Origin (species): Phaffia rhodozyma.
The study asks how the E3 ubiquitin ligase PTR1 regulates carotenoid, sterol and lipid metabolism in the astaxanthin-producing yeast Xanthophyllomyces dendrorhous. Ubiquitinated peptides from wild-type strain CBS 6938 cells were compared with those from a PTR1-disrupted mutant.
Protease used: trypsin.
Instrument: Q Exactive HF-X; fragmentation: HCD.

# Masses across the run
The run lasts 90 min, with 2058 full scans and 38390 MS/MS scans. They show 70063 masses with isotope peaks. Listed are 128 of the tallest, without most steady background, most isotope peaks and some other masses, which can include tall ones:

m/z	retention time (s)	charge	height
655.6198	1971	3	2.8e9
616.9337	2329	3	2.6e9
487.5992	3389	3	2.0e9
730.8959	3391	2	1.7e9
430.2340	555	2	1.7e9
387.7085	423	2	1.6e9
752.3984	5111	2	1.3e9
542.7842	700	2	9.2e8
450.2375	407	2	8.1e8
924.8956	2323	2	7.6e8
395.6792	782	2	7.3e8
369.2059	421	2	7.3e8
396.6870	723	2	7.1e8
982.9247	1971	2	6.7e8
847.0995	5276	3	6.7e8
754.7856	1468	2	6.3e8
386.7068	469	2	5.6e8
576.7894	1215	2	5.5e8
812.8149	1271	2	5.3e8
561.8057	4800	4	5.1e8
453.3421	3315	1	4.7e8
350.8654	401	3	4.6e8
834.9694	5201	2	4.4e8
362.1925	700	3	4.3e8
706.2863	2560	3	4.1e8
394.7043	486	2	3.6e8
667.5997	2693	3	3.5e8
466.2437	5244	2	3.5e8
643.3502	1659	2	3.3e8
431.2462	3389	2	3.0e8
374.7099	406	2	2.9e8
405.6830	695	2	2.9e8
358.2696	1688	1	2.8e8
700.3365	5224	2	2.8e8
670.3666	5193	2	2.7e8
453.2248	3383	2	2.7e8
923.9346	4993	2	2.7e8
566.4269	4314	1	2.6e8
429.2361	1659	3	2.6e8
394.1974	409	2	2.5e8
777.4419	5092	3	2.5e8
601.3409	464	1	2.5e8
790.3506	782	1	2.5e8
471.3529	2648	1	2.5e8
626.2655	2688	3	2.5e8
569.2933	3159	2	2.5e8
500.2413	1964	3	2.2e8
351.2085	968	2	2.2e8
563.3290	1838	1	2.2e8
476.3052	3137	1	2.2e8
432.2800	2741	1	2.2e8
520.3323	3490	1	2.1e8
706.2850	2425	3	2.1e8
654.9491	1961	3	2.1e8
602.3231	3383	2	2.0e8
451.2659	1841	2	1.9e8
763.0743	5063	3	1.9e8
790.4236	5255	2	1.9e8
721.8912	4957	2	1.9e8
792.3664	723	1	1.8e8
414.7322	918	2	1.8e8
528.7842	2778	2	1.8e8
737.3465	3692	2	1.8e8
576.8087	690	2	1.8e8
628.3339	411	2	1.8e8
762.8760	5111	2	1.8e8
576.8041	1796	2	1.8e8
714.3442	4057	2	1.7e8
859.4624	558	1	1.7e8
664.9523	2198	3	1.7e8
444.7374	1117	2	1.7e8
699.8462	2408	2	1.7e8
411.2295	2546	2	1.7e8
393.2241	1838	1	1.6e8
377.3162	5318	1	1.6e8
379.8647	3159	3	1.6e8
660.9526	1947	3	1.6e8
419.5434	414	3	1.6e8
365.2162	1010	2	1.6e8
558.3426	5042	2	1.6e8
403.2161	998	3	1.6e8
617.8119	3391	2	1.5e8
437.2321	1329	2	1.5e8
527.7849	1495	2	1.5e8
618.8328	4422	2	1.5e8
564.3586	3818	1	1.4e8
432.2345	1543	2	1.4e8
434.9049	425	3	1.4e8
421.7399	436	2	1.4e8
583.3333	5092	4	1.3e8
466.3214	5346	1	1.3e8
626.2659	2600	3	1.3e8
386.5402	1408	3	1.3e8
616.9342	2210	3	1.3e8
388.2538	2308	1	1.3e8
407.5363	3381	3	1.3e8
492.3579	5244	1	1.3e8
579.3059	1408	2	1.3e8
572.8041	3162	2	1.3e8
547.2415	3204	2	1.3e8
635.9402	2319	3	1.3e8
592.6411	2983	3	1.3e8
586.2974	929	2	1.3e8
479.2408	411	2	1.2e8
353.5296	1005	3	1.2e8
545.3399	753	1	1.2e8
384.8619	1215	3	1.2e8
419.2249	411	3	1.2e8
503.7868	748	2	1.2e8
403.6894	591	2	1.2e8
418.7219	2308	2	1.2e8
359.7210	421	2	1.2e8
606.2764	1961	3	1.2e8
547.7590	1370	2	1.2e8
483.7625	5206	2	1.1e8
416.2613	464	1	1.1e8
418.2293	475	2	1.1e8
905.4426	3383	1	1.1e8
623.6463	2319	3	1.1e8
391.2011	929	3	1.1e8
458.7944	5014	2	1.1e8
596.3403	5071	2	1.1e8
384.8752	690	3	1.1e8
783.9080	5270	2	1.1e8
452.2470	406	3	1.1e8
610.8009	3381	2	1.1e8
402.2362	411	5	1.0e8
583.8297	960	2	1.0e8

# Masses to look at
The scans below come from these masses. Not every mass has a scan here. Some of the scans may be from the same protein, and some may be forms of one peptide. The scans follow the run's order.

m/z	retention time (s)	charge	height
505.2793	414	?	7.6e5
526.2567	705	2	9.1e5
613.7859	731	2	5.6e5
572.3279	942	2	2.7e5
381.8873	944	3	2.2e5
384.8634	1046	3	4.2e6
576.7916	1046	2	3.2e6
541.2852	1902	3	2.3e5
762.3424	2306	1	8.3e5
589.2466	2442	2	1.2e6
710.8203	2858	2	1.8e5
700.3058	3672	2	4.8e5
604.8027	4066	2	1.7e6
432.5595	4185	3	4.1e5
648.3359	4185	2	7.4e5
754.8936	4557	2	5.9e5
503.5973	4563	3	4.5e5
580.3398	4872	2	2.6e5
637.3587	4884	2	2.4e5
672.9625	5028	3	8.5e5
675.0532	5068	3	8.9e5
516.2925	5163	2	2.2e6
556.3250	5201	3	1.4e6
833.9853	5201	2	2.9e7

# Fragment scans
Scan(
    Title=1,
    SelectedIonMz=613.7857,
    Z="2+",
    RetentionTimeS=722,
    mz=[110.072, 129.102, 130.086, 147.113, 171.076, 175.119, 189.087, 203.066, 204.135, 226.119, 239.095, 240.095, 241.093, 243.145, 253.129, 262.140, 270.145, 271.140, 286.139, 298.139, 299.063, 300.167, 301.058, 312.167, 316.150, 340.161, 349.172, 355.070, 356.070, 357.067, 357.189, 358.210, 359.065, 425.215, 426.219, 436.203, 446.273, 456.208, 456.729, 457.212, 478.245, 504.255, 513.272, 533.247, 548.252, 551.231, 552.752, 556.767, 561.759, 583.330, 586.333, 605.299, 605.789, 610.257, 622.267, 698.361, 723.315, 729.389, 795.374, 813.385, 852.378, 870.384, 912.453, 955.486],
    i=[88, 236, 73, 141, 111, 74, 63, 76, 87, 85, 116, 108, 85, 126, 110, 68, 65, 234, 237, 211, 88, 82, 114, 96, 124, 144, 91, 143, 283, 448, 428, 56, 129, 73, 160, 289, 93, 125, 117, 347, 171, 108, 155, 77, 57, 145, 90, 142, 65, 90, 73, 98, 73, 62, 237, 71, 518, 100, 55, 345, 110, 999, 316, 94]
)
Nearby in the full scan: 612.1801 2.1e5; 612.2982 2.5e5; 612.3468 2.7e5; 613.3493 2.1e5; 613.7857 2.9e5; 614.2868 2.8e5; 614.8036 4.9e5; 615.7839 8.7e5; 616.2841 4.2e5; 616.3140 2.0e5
Sequence: NK[+114.0429]FTADSSDK 99%
Annotated peaks:
* 147.113 = y1
* 262.140 = y2
* 349.172 = y3
* 436.203 = y4
* 551.231 = y5
* 622.267 = y6
* 723.315 = y7
* 870.384 = y8
* 556.767 = y9++
* 357.189 = b2
* 504.255 = b3
* 605.299 = b4
* 129.102 = y1-H2O
* 130.086 = y1-NH3
* 852.378 = y8-H2O
* 548.252 = y9-NH3++
* 340.161 = b2-NH3

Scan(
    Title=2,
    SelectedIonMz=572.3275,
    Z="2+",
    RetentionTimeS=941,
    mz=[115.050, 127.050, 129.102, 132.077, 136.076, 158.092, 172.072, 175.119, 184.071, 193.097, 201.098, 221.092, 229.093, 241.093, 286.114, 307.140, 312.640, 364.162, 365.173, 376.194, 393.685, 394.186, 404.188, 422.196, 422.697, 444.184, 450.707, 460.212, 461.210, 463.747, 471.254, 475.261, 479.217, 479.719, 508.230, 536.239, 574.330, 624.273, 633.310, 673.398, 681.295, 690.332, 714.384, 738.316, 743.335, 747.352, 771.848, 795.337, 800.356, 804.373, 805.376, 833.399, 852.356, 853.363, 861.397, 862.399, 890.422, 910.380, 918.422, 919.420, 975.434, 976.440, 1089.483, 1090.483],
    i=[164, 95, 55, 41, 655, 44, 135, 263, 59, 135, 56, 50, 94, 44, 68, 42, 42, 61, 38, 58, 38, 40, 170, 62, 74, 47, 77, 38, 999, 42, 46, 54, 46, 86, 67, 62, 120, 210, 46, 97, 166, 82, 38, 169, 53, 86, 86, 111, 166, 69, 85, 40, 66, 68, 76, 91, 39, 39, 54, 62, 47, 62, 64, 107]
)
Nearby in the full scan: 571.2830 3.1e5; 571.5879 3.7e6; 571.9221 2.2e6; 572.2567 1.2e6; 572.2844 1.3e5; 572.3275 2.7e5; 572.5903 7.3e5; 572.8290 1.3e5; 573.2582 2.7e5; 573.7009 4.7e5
Sequence: VEK[+114.0429]VVVSNR 90%
Annotated peaks:
* 175.119 = y1
* 376.194 = y3
* 475.261 = y4
* 574.330 = y5
* 673.398 = y6
* 471.254 = b3
* 158.092 = y1-NH3

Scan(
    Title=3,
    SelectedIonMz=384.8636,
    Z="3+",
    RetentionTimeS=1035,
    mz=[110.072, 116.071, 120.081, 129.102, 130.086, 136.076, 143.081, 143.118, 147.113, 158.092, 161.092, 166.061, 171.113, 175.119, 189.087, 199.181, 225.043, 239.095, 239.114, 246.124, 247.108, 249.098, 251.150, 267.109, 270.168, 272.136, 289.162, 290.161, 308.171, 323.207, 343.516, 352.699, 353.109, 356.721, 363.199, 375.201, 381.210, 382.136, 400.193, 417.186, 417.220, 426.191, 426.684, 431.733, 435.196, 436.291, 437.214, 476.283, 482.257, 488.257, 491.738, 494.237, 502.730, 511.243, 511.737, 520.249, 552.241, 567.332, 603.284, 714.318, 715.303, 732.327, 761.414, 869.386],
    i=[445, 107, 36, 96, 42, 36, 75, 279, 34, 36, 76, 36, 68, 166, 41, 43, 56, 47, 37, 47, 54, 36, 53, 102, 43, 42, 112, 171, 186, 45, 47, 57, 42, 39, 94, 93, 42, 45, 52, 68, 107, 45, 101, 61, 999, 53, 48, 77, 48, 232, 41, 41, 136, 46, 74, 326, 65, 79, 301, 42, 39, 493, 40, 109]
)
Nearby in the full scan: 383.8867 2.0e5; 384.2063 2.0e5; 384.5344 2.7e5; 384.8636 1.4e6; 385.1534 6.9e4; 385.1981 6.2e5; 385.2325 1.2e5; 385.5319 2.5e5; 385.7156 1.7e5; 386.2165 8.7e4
Sequence: LGIHEDAQNR 99%
Annotated peaks:
* 175.119 = y1
* 289.162 = y2
* 417.220 = y3
* 488.257 = y4
* 603.284 = y5
* 732.327 = y6
* 869.386 = y7
* 435.196 = y7++
* 491.738 = y8++
* 520.249 = y9++
* 171.113 = b2
* 158.092 = y1-NH3
* 272.136 = y2-NH3
* 400.193 = y3-NH3
* 714.318 = y6-H2O
* 715.303 = y6-NH3
* 426.191 = y7-H2O++
* 426.684 = y7-NH3++
* 511.243 = y9-H2O++
* 511.737 = y9-NH3++
* 143.118 = a2
* 239.114 = internal-HE-CO
* 249.098 = internal-HE-H2O
* 251.150 = internal-IH
* 267.109 = internal-HE
* 308.171 = internal-GIH
* 382.136 = internal-HED
* 437.214 = internal-GIHE
* 110.072 = imm H

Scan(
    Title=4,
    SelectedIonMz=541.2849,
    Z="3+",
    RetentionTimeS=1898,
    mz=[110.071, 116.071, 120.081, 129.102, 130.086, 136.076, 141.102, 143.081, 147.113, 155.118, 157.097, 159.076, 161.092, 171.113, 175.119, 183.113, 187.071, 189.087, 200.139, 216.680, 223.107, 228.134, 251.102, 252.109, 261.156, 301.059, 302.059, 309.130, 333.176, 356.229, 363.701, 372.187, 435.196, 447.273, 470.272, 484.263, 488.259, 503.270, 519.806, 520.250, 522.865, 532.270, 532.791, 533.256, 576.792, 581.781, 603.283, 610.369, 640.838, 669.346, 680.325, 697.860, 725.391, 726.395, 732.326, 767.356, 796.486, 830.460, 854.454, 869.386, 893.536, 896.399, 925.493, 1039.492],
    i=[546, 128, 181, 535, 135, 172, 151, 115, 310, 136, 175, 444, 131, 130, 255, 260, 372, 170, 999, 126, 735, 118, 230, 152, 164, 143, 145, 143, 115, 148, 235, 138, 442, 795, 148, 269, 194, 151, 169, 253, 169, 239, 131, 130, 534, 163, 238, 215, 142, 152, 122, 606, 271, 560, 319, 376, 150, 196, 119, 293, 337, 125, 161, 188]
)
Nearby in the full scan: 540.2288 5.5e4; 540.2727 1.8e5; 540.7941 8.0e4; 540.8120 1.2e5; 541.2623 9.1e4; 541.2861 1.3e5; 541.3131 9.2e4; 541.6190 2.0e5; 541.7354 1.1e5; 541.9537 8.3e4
Against scan 3, the neutral mass is about 469.26 Da heavier. Recurring here: scan 3's y1, y4, y5, y6, y7, y7++ and y9++.
Sequence: NIK[+114.0429]LGIHEDAQNR 99%
Annotated peaks:
* 175.119 = y1
* 488.259 = y4
* 603.283 = y5
* 732.326 = y6
* 869.386 = y7
* 435.196 = y7++
* 1039.492 = y9
* 520.250 = y9++
* 576.792 = y10++
* 697.860 = y11++
* 503.270 = y12+++
* 228.134 = b2
* 470.272 = b3
* 200.139 = a2
* 110.071 = imm H

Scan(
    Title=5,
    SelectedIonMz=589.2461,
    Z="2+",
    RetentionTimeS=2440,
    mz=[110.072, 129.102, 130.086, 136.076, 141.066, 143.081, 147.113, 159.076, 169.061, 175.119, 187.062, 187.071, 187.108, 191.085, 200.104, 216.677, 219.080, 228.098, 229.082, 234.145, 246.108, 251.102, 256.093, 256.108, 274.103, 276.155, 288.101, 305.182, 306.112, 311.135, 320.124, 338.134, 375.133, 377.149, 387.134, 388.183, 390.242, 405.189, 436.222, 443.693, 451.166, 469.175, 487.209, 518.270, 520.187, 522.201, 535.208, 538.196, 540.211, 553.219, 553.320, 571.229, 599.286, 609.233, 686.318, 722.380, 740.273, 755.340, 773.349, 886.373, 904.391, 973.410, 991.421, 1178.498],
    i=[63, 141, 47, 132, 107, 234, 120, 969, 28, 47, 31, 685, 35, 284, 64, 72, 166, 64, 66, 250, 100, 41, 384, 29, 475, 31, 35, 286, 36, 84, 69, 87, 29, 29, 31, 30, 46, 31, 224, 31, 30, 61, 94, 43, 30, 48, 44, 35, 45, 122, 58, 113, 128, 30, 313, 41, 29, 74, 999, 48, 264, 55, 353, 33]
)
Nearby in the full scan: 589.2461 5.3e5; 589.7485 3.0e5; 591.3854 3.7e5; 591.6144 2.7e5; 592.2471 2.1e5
Sequence: DASMSSYMASK 99%
Annotated peaks:
* 147.113 = y1
* 234.145 = y2
* 305.182 = y3
* 436.222 = y4
* 599.286 = y5
* 686.318 = y6
* 773.349 = y7
* 904.391 = y8
* 991.421 = y9
* 187.071 = b2
* 274.103 = b3
* 129.102 = y1-H2O
* 130.086 = y1-NH3
* 755.340 = y7-H2O
* 886.373 = y8-H2O
* 443.693 = y8-H2O++
* 973.410 = y9-H2O
* 487.209 = y9-H2O++
* 169.061 = b2-H2O
* 256.093 = b3-H2O
* 387.134 = b4-H2O
* 159.076 = a2
* 246.108 = a3
* 191.085 = internal-SM-CO
* 219.080 = internal-SM
* 251.102 = internal-SY
* 288.101 = internal-SMS-H2O
* 306.112 = internal-SMS
* 320.124 = internal-SSY-H2O
* 338.134 = internal-SSY
* 377.149 = internal-ASMS
* 469.175 = internal-MSSY
* 136.076 = imm Y

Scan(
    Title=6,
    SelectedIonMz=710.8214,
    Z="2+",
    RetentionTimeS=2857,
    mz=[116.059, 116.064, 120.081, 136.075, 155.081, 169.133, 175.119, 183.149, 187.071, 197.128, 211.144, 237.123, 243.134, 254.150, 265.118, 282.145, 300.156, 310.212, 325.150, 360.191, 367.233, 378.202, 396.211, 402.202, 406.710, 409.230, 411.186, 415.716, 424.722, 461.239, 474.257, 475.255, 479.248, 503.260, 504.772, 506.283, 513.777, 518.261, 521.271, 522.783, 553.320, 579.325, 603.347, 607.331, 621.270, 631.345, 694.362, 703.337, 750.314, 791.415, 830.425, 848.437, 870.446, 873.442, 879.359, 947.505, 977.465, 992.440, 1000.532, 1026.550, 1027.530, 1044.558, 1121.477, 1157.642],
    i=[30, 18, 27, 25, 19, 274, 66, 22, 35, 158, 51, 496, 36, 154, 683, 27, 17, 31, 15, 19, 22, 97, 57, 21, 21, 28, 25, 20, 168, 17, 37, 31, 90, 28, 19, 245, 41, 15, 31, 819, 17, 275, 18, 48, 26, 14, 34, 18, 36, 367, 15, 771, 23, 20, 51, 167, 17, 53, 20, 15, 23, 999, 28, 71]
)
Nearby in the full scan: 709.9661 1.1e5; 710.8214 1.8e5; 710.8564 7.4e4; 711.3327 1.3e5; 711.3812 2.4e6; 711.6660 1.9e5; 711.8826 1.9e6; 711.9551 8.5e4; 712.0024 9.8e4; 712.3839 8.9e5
Sequence: EGLELEETDEEK 90%
Annotated peaks:
* 621.270 = y5
* 750.314 = y6
* 879.359 = y7
* 992.440 = y8
* 1121.477 = y9
* 187.071 = b2
* 300.156 = b3
* 282.145 = b3-H2O
* 411.186 = b4-H2O

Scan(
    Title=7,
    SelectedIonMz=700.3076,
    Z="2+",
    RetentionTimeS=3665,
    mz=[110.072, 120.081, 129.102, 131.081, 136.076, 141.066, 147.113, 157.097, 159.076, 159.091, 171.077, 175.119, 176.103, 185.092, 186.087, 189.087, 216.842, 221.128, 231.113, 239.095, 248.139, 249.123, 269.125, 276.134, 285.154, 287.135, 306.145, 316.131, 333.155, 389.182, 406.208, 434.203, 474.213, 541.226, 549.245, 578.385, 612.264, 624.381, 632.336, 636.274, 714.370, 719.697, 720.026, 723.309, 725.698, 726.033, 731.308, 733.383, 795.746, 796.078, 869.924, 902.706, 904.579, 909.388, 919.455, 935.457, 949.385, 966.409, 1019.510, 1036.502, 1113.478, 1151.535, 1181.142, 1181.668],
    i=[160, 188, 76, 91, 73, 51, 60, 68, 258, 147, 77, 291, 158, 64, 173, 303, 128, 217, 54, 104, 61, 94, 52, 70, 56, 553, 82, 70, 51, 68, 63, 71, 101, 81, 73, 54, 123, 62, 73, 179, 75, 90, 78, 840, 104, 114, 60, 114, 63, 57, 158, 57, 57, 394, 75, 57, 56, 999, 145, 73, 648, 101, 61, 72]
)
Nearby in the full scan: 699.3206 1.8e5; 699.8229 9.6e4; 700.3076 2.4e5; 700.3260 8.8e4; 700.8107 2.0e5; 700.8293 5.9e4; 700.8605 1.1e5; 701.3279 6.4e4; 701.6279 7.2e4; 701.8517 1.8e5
Sequence: TGQFGWSSNMER 99%
Annotated peaks:
* 175.119 = y1
* 549.245 = y4
* 636.274 = y5
* 723.309 = y6
* 909.388 = y7
* 966.409 = y8
* 1113.478 = y9
* 159.076 = b2
* 287.135 = b3
* 434.203 = b4
* 949.385 = y8-NH3
* 612.264 = y10-H2O++
* 141.066 = b2-H2O
* 269.125 = b3-H2O
* 131.081 = a2
* 406.208 = a4
* 186.087 = internal-GQ
* 248.139 = internal-QF-CO
* 276.134 = internal-QF
* 333.155 = internal-GQF
* 120.081 = imm F
* 159.091 = imm W

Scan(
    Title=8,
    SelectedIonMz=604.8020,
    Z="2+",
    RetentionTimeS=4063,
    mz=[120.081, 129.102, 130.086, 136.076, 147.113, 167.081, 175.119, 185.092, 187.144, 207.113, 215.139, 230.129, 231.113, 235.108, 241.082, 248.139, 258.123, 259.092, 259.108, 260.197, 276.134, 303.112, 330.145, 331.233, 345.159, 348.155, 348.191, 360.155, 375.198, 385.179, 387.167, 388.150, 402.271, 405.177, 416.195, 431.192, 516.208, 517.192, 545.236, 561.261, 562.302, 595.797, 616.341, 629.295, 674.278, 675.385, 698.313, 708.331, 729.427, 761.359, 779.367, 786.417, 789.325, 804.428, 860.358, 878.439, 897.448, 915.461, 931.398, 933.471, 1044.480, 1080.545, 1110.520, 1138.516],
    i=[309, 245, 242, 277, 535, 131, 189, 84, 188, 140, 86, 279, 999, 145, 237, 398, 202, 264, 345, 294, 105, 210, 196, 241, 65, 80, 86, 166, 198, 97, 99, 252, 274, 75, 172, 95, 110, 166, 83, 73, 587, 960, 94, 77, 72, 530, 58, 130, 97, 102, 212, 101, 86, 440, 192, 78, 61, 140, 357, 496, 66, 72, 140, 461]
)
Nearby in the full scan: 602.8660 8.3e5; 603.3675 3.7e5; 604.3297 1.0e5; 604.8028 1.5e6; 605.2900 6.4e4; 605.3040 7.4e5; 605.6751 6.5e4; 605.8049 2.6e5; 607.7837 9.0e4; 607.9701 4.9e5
Sequence: QFEELC[+57.0215]AAIK 99%
Annotated peaks:
* 147.113 = y1
* 260.197 = y2
* 331.233 = y3
* 402.271 = y4
* 562.302 = y5
* 675.385 = y6
* 804.428 = y7
* 933.471 = y8
* 1080.545 = y9
* 276.134 = b2
* 405.177 = b3
* 129.102 = y1-H2O
* 130.086 = y1-NH3
* 786.417 = y7-H2O
* 915.461 = y8-H2O
* 258.123 = b2-H2O
* 259.108 = b2-NH3
* 387.167 = b3-H2O
* 388.150 = b3-NH3
* 516.208 = b4-H2O
* 517.192 = b4-NH3
* 629.295 = b5-H2O
* 789.325 = b6-H2O
* 860.358 = b7-H2O
* 931.398 = b8-H2O
* 1044.480 = b9-H2O
* 248.139 = a2
* 595.797 = p-H2O++
* 241.082 = internal-EE-H2O
* 259.092 = internal-EE
* 303.112 = internal-C[+57.0215]AA
* 345.159 = internal-LC[+57.0215]A
* 416.195 = internal-LC[+57.0215]AA
* 120.081 = imm F

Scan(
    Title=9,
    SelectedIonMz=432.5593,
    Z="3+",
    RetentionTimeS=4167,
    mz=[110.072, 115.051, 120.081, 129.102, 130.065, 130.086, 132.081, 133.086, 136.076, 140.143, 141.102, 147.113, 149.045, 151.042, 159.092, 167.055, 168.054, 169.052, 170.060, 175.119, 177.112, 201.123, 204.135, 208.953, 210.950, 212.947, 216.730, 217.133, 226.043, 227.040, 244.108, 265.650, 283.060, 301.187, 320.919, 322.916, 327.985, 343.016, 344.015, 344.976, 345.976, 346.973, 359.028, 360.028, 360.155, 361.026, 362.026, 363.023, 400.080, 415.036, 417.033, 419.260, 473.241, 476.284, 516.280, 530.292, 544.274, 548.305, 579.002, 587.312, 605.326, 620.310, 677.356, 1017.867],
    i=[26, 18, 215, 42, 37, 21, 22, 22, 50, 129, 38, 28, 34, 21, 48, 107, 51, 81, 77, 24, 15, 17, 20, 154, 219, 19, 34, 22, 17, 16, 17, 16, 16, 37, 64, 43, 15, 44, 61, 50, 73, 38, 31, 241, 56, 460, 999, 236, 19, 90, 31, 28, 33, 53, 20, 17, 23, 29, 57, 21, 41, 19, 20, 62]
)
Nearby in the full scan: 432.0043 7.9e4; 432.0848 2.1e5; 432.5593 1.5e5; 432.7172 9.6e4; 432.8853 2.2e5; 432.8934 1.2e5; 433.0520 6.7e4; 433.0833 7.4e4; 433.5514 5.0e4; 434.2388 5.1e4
Sequence: APFDLFESK[+114.0429]K 90%
Annotated peaks:
* 147.113 = y1
* 476.284 = y3
* 605.326 = y4
* 544.274 = b5
* 129.102 = y1-H2O
* 130.086 = y1-NH3
* 587.312 = y4-H2O
* 141.102 = a2
* 516.280 = a5
* 120.081 = imm F

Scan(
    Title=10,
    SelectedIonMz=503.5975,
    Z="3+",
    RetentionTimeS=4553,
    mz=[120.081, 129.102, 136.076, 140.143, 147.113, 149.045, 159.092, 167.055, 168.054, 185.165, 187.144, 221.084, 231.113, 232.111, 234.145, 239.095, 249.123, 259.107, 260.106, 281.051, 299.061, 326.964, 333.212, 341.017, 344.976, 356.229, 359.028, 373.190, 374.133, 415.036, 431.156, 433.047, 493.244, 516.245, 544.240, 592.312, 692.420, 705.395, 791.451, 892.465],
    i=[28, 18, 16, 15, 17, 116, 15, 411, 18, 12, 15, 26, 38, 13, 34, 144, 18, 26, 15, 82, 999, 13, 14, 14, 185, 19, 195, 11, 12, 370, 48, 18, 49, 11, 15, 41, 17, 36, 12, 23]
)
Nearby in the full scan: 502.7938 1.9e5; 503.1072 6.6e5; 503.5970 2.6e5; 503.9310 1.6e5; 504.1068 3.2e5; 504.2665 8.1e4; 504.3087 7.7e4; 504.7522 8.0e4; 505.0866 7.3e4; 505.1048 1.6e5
Sequence: EFDGLK[+114.0429]LVC[+57.0215]VSK 90%
Annotated peaks:
* 147.113 = y1
* 234.145 = y2
* 333.212 = y3
* 493.244 = y4
* 592.312 = y5
* 705.395 = y6
* 129.102 = y1-H2O
* 259.107 = b2-H2O
* 374.133 = b3-H2O
* 431.156 = b4-H2O
* 544.240 = b5-H2O
* 249.123 = a2
* 120.081 = imm F

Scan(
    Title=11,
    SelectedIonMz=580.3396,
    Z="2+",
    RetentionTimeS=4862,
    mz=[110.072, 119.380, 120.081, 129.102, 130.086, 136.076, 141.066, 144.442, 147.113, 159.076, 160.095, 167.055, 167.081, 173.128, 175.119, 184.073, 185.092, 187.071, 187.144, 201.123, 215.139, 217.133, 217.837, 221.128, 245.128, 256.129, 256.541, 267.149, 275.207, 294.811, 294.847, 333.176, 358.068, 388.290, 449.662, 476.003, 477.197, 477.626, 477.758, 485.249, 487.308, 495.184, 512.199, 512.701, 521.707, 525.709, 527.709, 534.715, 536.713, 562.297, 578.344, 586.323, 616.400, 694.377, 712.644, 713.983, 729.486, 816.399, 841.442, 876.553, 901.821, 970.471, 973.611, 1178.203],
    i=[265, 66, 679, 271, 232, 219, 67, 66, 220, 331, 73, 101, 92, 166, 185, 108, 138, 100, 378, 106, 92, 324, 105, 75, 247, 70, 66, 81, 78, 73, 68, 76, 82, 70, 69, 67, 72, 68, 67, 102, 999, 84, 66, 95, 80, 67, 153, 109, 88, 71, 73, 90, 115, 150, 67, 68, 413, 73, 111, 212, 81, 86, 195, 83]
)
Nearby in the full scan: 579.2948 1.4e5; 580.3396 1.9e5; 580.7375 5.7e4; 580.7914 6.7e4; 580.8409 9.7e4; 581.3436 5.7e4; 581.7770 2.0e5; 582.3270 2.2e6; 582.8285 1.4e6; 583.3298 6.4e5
Sequence: DAPFLEVLKK 99%
Annotated peaks:
* 147.113 = y1
* 275.207 = y2
* 388.290 = y3
* 616.400 = y5
* 729.486 = y6
* 876.553 = y7
* 973.611 = y8
* 487.308 = y8++
* 187.071 = b2
* 129.102 = y1-H2O
* 130.086 = y1-NH3
* 159.076 = a2
* 256.129 = a3
* 586.323 = internal-PFLEV
* 120.081 = imm F

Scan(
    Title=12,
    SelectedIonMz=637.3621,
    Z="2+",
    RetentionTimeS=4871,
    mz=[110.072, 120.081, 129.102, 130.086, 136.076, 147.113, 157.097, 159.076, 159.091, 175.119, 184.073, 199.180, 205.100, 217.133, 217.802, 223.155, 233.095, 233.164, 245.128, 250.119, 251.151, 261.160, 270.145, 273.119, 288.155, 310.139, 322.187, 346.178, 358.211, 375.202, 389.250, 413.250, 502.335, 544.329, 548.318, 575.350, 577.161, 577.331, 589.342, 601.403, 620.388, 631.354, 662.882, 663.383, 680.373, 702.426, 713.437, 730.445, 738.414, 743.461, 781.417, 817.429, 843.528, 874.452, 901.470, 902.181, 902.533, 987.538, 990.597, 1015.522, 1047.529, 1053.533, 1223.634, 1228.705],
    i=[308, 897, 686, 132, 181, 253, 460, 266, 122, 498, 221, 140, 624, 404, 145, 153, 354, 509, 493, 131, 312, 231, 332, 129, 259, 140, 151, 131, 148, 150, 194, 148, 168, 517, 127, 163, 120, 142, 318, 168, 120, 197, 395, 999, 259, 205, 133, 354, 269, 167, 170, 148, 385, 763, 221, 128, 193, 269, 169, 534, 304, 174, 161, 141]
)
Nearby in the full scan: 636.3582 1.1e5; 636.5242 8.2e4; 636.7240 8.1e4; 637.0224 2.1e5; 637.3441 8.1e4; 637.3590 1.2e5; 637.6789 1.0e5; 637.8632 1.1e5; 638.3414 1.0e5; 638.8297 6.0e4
Against scan 11, the neutral mass is about 114.05 Da heavier. Recurring here: that scan's y1. Shifted by that mass: scan 11's y2 to 389.250, y3 to 502.335, y5 to 730.445, y6 to 843.528, y7 to 990.597.
Sequence: DAPFLEVLK[+114.0429]K 99%
Annotated peaks:
* 147.113 = y1
* 389.250 = y2
* 502.335 = y3
* 601.403 = y4
* 730.445 = y5
* 843.528 = y6
* 990.597 = y7
* 544.329 = y8++
* 129.102 = y1-H2O
* 130.086 = y1-NH3
* 159.076 = a2
* 120.081 = imm F

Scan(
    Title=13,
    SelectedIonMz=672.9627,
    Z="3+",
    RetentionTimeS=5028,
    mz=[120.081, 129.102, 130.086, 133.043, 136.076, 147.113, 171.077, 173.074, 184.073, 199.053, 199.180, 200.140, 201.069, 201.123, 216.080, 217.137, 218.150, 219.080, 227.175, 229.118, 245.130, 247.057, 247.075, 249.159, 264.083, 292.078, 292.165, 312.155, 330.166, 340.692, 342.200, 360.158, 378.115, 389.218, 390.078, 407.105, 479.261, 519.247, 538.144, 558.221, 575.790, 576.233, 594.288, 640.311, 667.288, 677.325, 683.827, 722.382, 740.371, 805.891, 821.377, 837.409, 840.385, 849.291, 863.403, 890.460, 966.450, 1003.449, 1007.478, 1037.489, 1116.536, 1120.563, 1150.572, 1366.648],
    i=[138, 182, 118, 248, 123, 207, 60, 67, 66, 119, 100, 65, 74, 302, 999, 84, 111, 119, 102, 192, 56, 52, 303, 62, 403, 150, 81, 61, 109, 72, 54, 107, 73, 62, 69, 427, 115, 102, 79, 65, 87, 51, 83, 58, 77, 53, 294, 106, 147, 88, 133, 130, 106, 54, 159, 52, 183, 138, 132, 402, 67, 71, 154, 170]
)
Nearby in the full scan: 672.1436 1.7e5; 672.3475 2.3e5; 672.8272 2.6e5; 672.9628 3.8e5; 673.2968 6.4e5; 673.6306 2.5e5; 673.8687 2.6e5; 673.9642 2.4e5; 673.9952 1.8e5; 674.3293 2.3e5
Sequence: C[+57.0215]MDMISEIAEDKDNFAK 99%
Annotated peaks:
* 147.113 = y1
* 218.150 = y2
* 479.261 = y4
* 594.288 = y5
* 722.382 = y6
* 837.409 = y7
* 966.450 = y8
* 1037.489 = y9
* 519.247 = y9++
* 1150.572 = y10
* 575.790 = y10++
* 640.311 = y11++
* 1366.648 = y12
* 683.827 = y12++
* 740.371 = y13++
* 805.891 = y14++
* 863.403 = y15++
* 292.078 = b2
* 407.105 = b3
* 538.144 = b4
* 129.102 = y1-H2O
* 130.086 = y1-NH3
* 200.140 = y2-H2O
* 201.123 = y2-NH3
* 849.291 = b7-H2O
* 133.043 = a1
* 264.083 = a2
* 667.288 = p-NH3+++
* 217.137 = internal-MI-CO
* 219.080 = internal-MD-CO
* 245.130 = internal-MI
* 247.075 = internal-MD
* 312.155 = internal-ISE-H2O
* 330.166 = internal-ISE
* 360.158 = internal-DMI
* 378.115 = internal-MDM
* 120.081 = imm F

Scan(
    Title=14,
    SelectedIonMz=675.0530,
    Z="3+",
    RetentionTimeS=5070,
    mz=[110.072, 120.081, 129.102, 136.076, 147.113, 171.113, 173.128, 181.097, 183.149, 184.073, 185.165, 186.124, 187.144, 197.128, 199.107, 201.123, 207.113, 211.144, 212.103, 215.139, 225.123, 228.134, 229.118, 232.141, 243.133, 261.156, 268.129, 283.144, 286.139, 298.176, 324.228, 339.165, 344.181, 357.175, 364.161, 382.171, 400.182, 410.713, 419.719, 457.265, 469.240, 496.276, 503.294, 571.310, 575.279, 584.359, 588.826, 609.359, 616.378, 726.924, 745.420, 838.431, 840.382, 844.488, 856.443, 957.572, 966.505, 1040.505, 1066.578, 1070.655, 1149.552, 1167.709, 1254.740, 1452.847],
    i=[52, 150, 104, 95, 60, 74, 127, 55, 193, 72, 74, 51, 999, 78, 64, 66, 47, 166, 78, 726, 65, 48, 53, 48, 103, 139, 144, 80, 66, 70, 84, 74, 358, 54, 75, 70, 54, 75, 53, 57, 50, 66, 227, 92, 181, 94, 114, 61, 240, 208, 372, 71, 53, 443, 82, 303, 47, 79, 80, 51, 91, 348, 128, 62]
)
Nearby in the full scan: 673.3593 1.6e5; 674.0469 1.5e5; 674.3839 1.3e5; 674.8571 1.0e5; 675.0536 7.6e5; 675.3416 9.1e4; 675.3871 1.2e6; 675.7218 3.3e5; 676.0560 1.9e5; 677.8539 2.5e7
Sequence: TLEINPTSPIIVELK[+114.0429]NK 99%
Annotated peaks:
* 147.113 = y1
* 261.156 = y2
* 503.294 = y3
* 616.378 = y4
* 745.420 = y5
* 844.488 = y6
* 957.572 = y7
* 1070.655 = y8
* 1167.709 = y9
* 584.359 = y9++
* 1254.740 = y10
* 1452.847 = y12
* 726.924 = y12++
* 215.139 = b2
* 344.181 = b3
* 457.265 = b4
* 571.310 = b5
* 856.443 = b8
* 1066.578 = b10
* 129.102 = y1-H2O
* 197.128 = b2-H2O
* 838.431 = b8-H2O
* 187.144 = a2
* 171.113 = internal-PT-CO
* 181.097 = internal-PT-H2O
* 183.149 = internal-PI-CO
* 199.107 = internal-PT
* 201.123 = internal-VE-CO
* 211.144 = internal-PI
* 212.103 = internal-NP
* 225.123 = internal-LE-H2O
* 228.134 = internal-IN
* 229.118 = internal-VE
* 243.133 = internal-LE
* 268.129 = internal-PTS-H2O
* 286.139 = internal-PTS
* 298.176 = internal-SPI
* 324.228 = internal-PII
* 339.165 = internal-EIN-H2O
* 357.175 = internal-EIN
* 400.182 = internal-NPTS
* 496.276 = internal-PTSPI
* 609.359 = internal-PTSPII

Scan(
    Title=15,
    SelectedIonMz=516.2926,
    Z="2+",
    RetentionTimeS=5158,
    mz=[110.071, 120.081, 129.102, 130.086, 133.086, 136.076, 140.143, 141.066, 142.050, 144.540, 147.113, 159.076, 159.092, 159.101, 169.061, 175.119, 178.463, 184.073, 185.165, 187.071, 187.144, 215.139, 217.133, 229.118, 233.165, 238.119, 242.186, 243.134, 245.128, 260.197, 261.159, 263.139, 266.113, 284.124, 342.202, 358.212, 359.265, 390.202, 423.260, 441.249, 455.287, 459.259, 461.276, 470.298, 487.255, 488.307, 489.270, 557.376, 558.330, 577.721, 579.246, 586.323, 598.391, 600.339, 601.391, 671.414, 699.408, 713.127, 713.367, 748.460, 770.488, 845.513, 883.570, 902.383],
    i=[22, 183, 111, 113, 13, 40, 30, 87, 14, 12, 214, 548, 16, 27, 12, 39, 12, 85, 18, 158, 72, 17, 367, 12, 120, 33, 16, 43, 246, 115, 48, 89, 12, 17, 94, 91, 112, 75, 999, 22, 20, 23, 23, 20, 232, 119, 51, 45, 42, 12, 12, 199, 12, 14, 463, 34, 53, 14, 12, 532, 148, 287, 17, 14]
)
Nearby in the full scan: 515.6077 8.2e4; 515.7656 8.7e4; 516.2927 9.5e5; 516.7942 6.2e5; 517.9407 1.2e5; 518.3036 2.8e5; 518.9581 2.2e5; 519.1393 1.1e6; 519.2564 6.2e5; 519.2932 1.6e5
Against scan 11, this peptide measures about 128.09 Da lighter. The peaks in common include that scan's b2 and y1. Shifted by that mass: scan 11's y3 to 260.197 (y2 here), y5 to 488.307 (y4 here), y6 to 601.391 (y5 here), y7 to 748.460 (y6 here), y8 to 845.513 (y7 here).
Sequence: DAPFLEVLK 99%
Annotated peaks:
* 147.113 = y1
* 260.197 = y2
* 359.265 = y3
* 488.307 = y4
* 601.391 = y5
* 748.460 = y6
* 845.513 = y7
* 423.260 = y7++
* 187.071 = b2
* 284.124 = b3
* 129.102 = y1-H2O
* 130.086 = y1-NH3
* 242.186 = y2-H2O
* 470.298 = y4-H2O
* 169.061 = b2-H2O
* 266.113 = b3-H2O
* 159.076 = a2
* 215.139 = internal-LE-CO
* 217.133 = internal-PF-CO
* 229.118 = internal-EV
* 233.165 = internal-FL-CO
* 243.134 = internal-LE
* 245.128 = internal-PF
* 261.159 = internal-FL
* 342.202 = internal-LEV
* 358.212 = internal-PFL
* 390.202 = internal-FLE
* 455.287 = internal-LEVL
* 487.255 = internal-PFLE
* 489.270 = internal-FLEV
* 586.323 = internal-PFLEV
* 699.408 = internal-PFLEVL
* 120.081 = imm F

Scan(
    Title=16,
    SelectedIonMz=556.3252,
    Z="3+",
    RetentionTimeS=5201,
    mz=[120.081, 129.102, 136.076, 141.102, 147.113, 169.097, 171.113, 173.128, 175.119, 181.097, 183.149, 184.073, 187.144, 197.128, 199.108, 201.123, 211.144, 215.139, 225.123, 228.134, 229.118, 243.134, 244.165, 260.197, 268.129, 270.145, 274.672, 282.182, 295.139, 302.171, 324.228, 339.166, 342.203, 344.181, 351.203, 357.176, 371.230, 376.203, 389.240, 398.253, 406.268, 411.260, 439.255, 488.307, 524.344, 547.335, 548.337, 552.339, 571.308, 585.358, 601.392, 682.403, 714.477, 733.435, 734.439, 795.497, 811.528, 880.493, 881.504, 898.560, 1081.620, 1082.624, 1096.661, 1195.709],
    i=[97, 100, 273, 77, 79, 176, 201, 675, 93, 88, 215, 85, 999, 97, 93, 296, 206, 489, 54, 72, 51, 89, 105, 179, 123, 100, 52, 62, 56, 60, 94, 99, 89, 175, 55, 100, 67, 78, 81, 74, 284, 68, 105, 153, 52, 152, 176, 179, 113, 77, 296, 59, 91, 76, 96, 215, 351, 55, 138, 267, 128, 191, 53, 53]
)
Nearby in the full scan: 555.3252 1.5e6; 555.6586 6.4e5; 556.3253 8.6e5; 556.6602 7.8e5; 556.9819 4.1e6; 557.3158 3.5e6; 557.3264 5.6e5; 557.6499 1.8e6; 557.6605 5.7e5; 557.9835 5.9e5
Against scan 14, the neutral mass is about 356.18 Da lighter. Shared peaks include that scan's b2, b3, b5 and y1. Moved by the same mass: scan 14's y4 to 260.197 (y2 here), y5 to 389.240 (y3 here), y6 to 488.307 (y4 here), y7 to 601.392 (y5 here), y8 to 714.477 (y6 here).
Sequence: TLEINPTSPIIVELK 99%
Annotated peaks:
* 147.113 = y1
* 260.197 = y2
* 389.240 = y3
* 488.307 = y4
* 601.392 = y5
* 714.477 = y6
* 811.528 = y7
* 406.268 = y7++
* 898.560 = y8
* 1096.661 = y10
* 215.139 = b2
* 344.181 = b3
* 571.308 = b5
* 129.102 = y1-H2O
* 371.230 = y3-H2O
* 197.128 = b2-H2O
* 439.255 = b4-H2O
* 187.144 = a2
* 171.113 = internal-PT-CO
* 181.097 = internal-PT-H2O
* 183.149 = internal-PI-CO
* 199.108 = internal-PT
* 201.123 = internal-VE-CO
* 211.144 = internal-PI
* 225.123 = internal-LE-H2O
* 228.134 = internal-IN
* 229.118 = internal-VE
* 243.134 = internal-LE
* 324.228 = internal-PII
* 339.166 = internal-EIN-H2O
* 342.203 = internal-IVE
* 357.176 = internal-EIN
* 411.260 = internal-SPII
* 552.339 = internal-PIIVE

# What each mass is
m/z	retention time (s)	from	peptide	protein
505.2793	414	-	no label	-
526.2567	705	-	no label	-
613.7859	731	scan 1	NK[+114.0429]FTADSSDK	Heat shock protein 90 (A0A0F7SUB3)
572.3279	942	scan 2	VEK[+114.0429]VVVSNR	Heat shock protein 90 (A0A0F7SUB3)
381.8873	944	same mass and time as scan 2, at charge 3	VEK[+114.0429]VVVSNR	Heat shock protein 90 (A0A0F7SUB3)
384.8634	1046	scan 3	LGIHEDAQNR	Heat shock protein 90 (A0A0F7SUB3)
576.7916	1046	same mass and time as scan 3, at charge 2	LGIHEDAQNR	Heat shock protein 90 (A0A0F7SUB3)
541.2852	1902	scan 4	NIK[+114.0429]LGIHEDAQNR	Heat shock protein 90 (A0A0F7SUB3)
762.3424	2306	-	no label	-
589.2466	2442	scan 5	DASMSSYMASK	Heat shock protein 90 (A0A0F7SUB3)
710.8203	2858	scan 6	EGLELEETDEEK	Heat shock protein 90 (A0A0F7SUB3)
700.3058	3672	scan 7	TGQFGWSSNMER	Heat shock protein 90 (A0A0F7SUB3)
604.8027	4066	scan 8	QFEELC[+57.0215]AAIK	Heat shock protein 90 (A0A0F7SUB3)
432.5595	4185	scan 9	APFDLFESK[+114.0429]K	Heat shock protein 90 (A0A0F7SUB3)
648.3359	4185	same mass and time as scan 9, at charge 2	APFDLFESK[+114.0429]K	Heat shock protein 90 (A0A0F7SUB3)
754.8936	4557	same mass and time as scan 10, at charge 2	EFDGLK[+114.0429]LVC[+57.0215]VSK	Heat shock protein 90 (A0A0F7SUB3)
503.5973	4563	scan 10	EFDGLK[+114.0429]LVC[+57.0215]VSK	Heat shock protein 90 (A0A0F7SUB3)
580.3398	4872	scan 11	DAPFLEVLKK	Heat shock protein 90 (A0A0F7SUB3)
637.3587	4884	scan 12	DAPFLEVLK[+114.0429]K	Heat shock protein 90 (A0A0F7SUB3)
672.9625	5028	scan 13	C[+57.0215]MDMISEIAEDKDNFAK	Heat shock protein 90 (A0A0F7SUB3)
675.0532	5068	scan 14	TLEINPTSPIIVELK[+114.0429]NK	Heat shock protein 90 (A0A0F7SUB3)
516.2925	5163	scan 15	DAPFLEVLK	Heat shock protein 90 (A0A0F7SUB3)
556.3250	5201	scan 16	TLEINPTSPIIVELK	Heat shock protein 90 (A0A0F7SUB3)
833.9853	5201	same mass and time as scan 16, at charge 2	TLEINPTSPIIVELK	Heat shock protein 90 (A0A0F7SUB3)

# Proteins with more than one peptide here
- Scans 1, 2, 3, 4, 5, 6, 7, 8, 9, 10, 11, 12, 13, 14, 15 and 16: 15 peptides of Heat shock protein 90 (A0A0F7SUB3, Phaffia rhodozyma). These scans cover residues 293-302, 366-382, 390-402, 450-459, 481-504, 513-522, 529-537, 547-558, 567-577 and 579-603 of its 672 residues.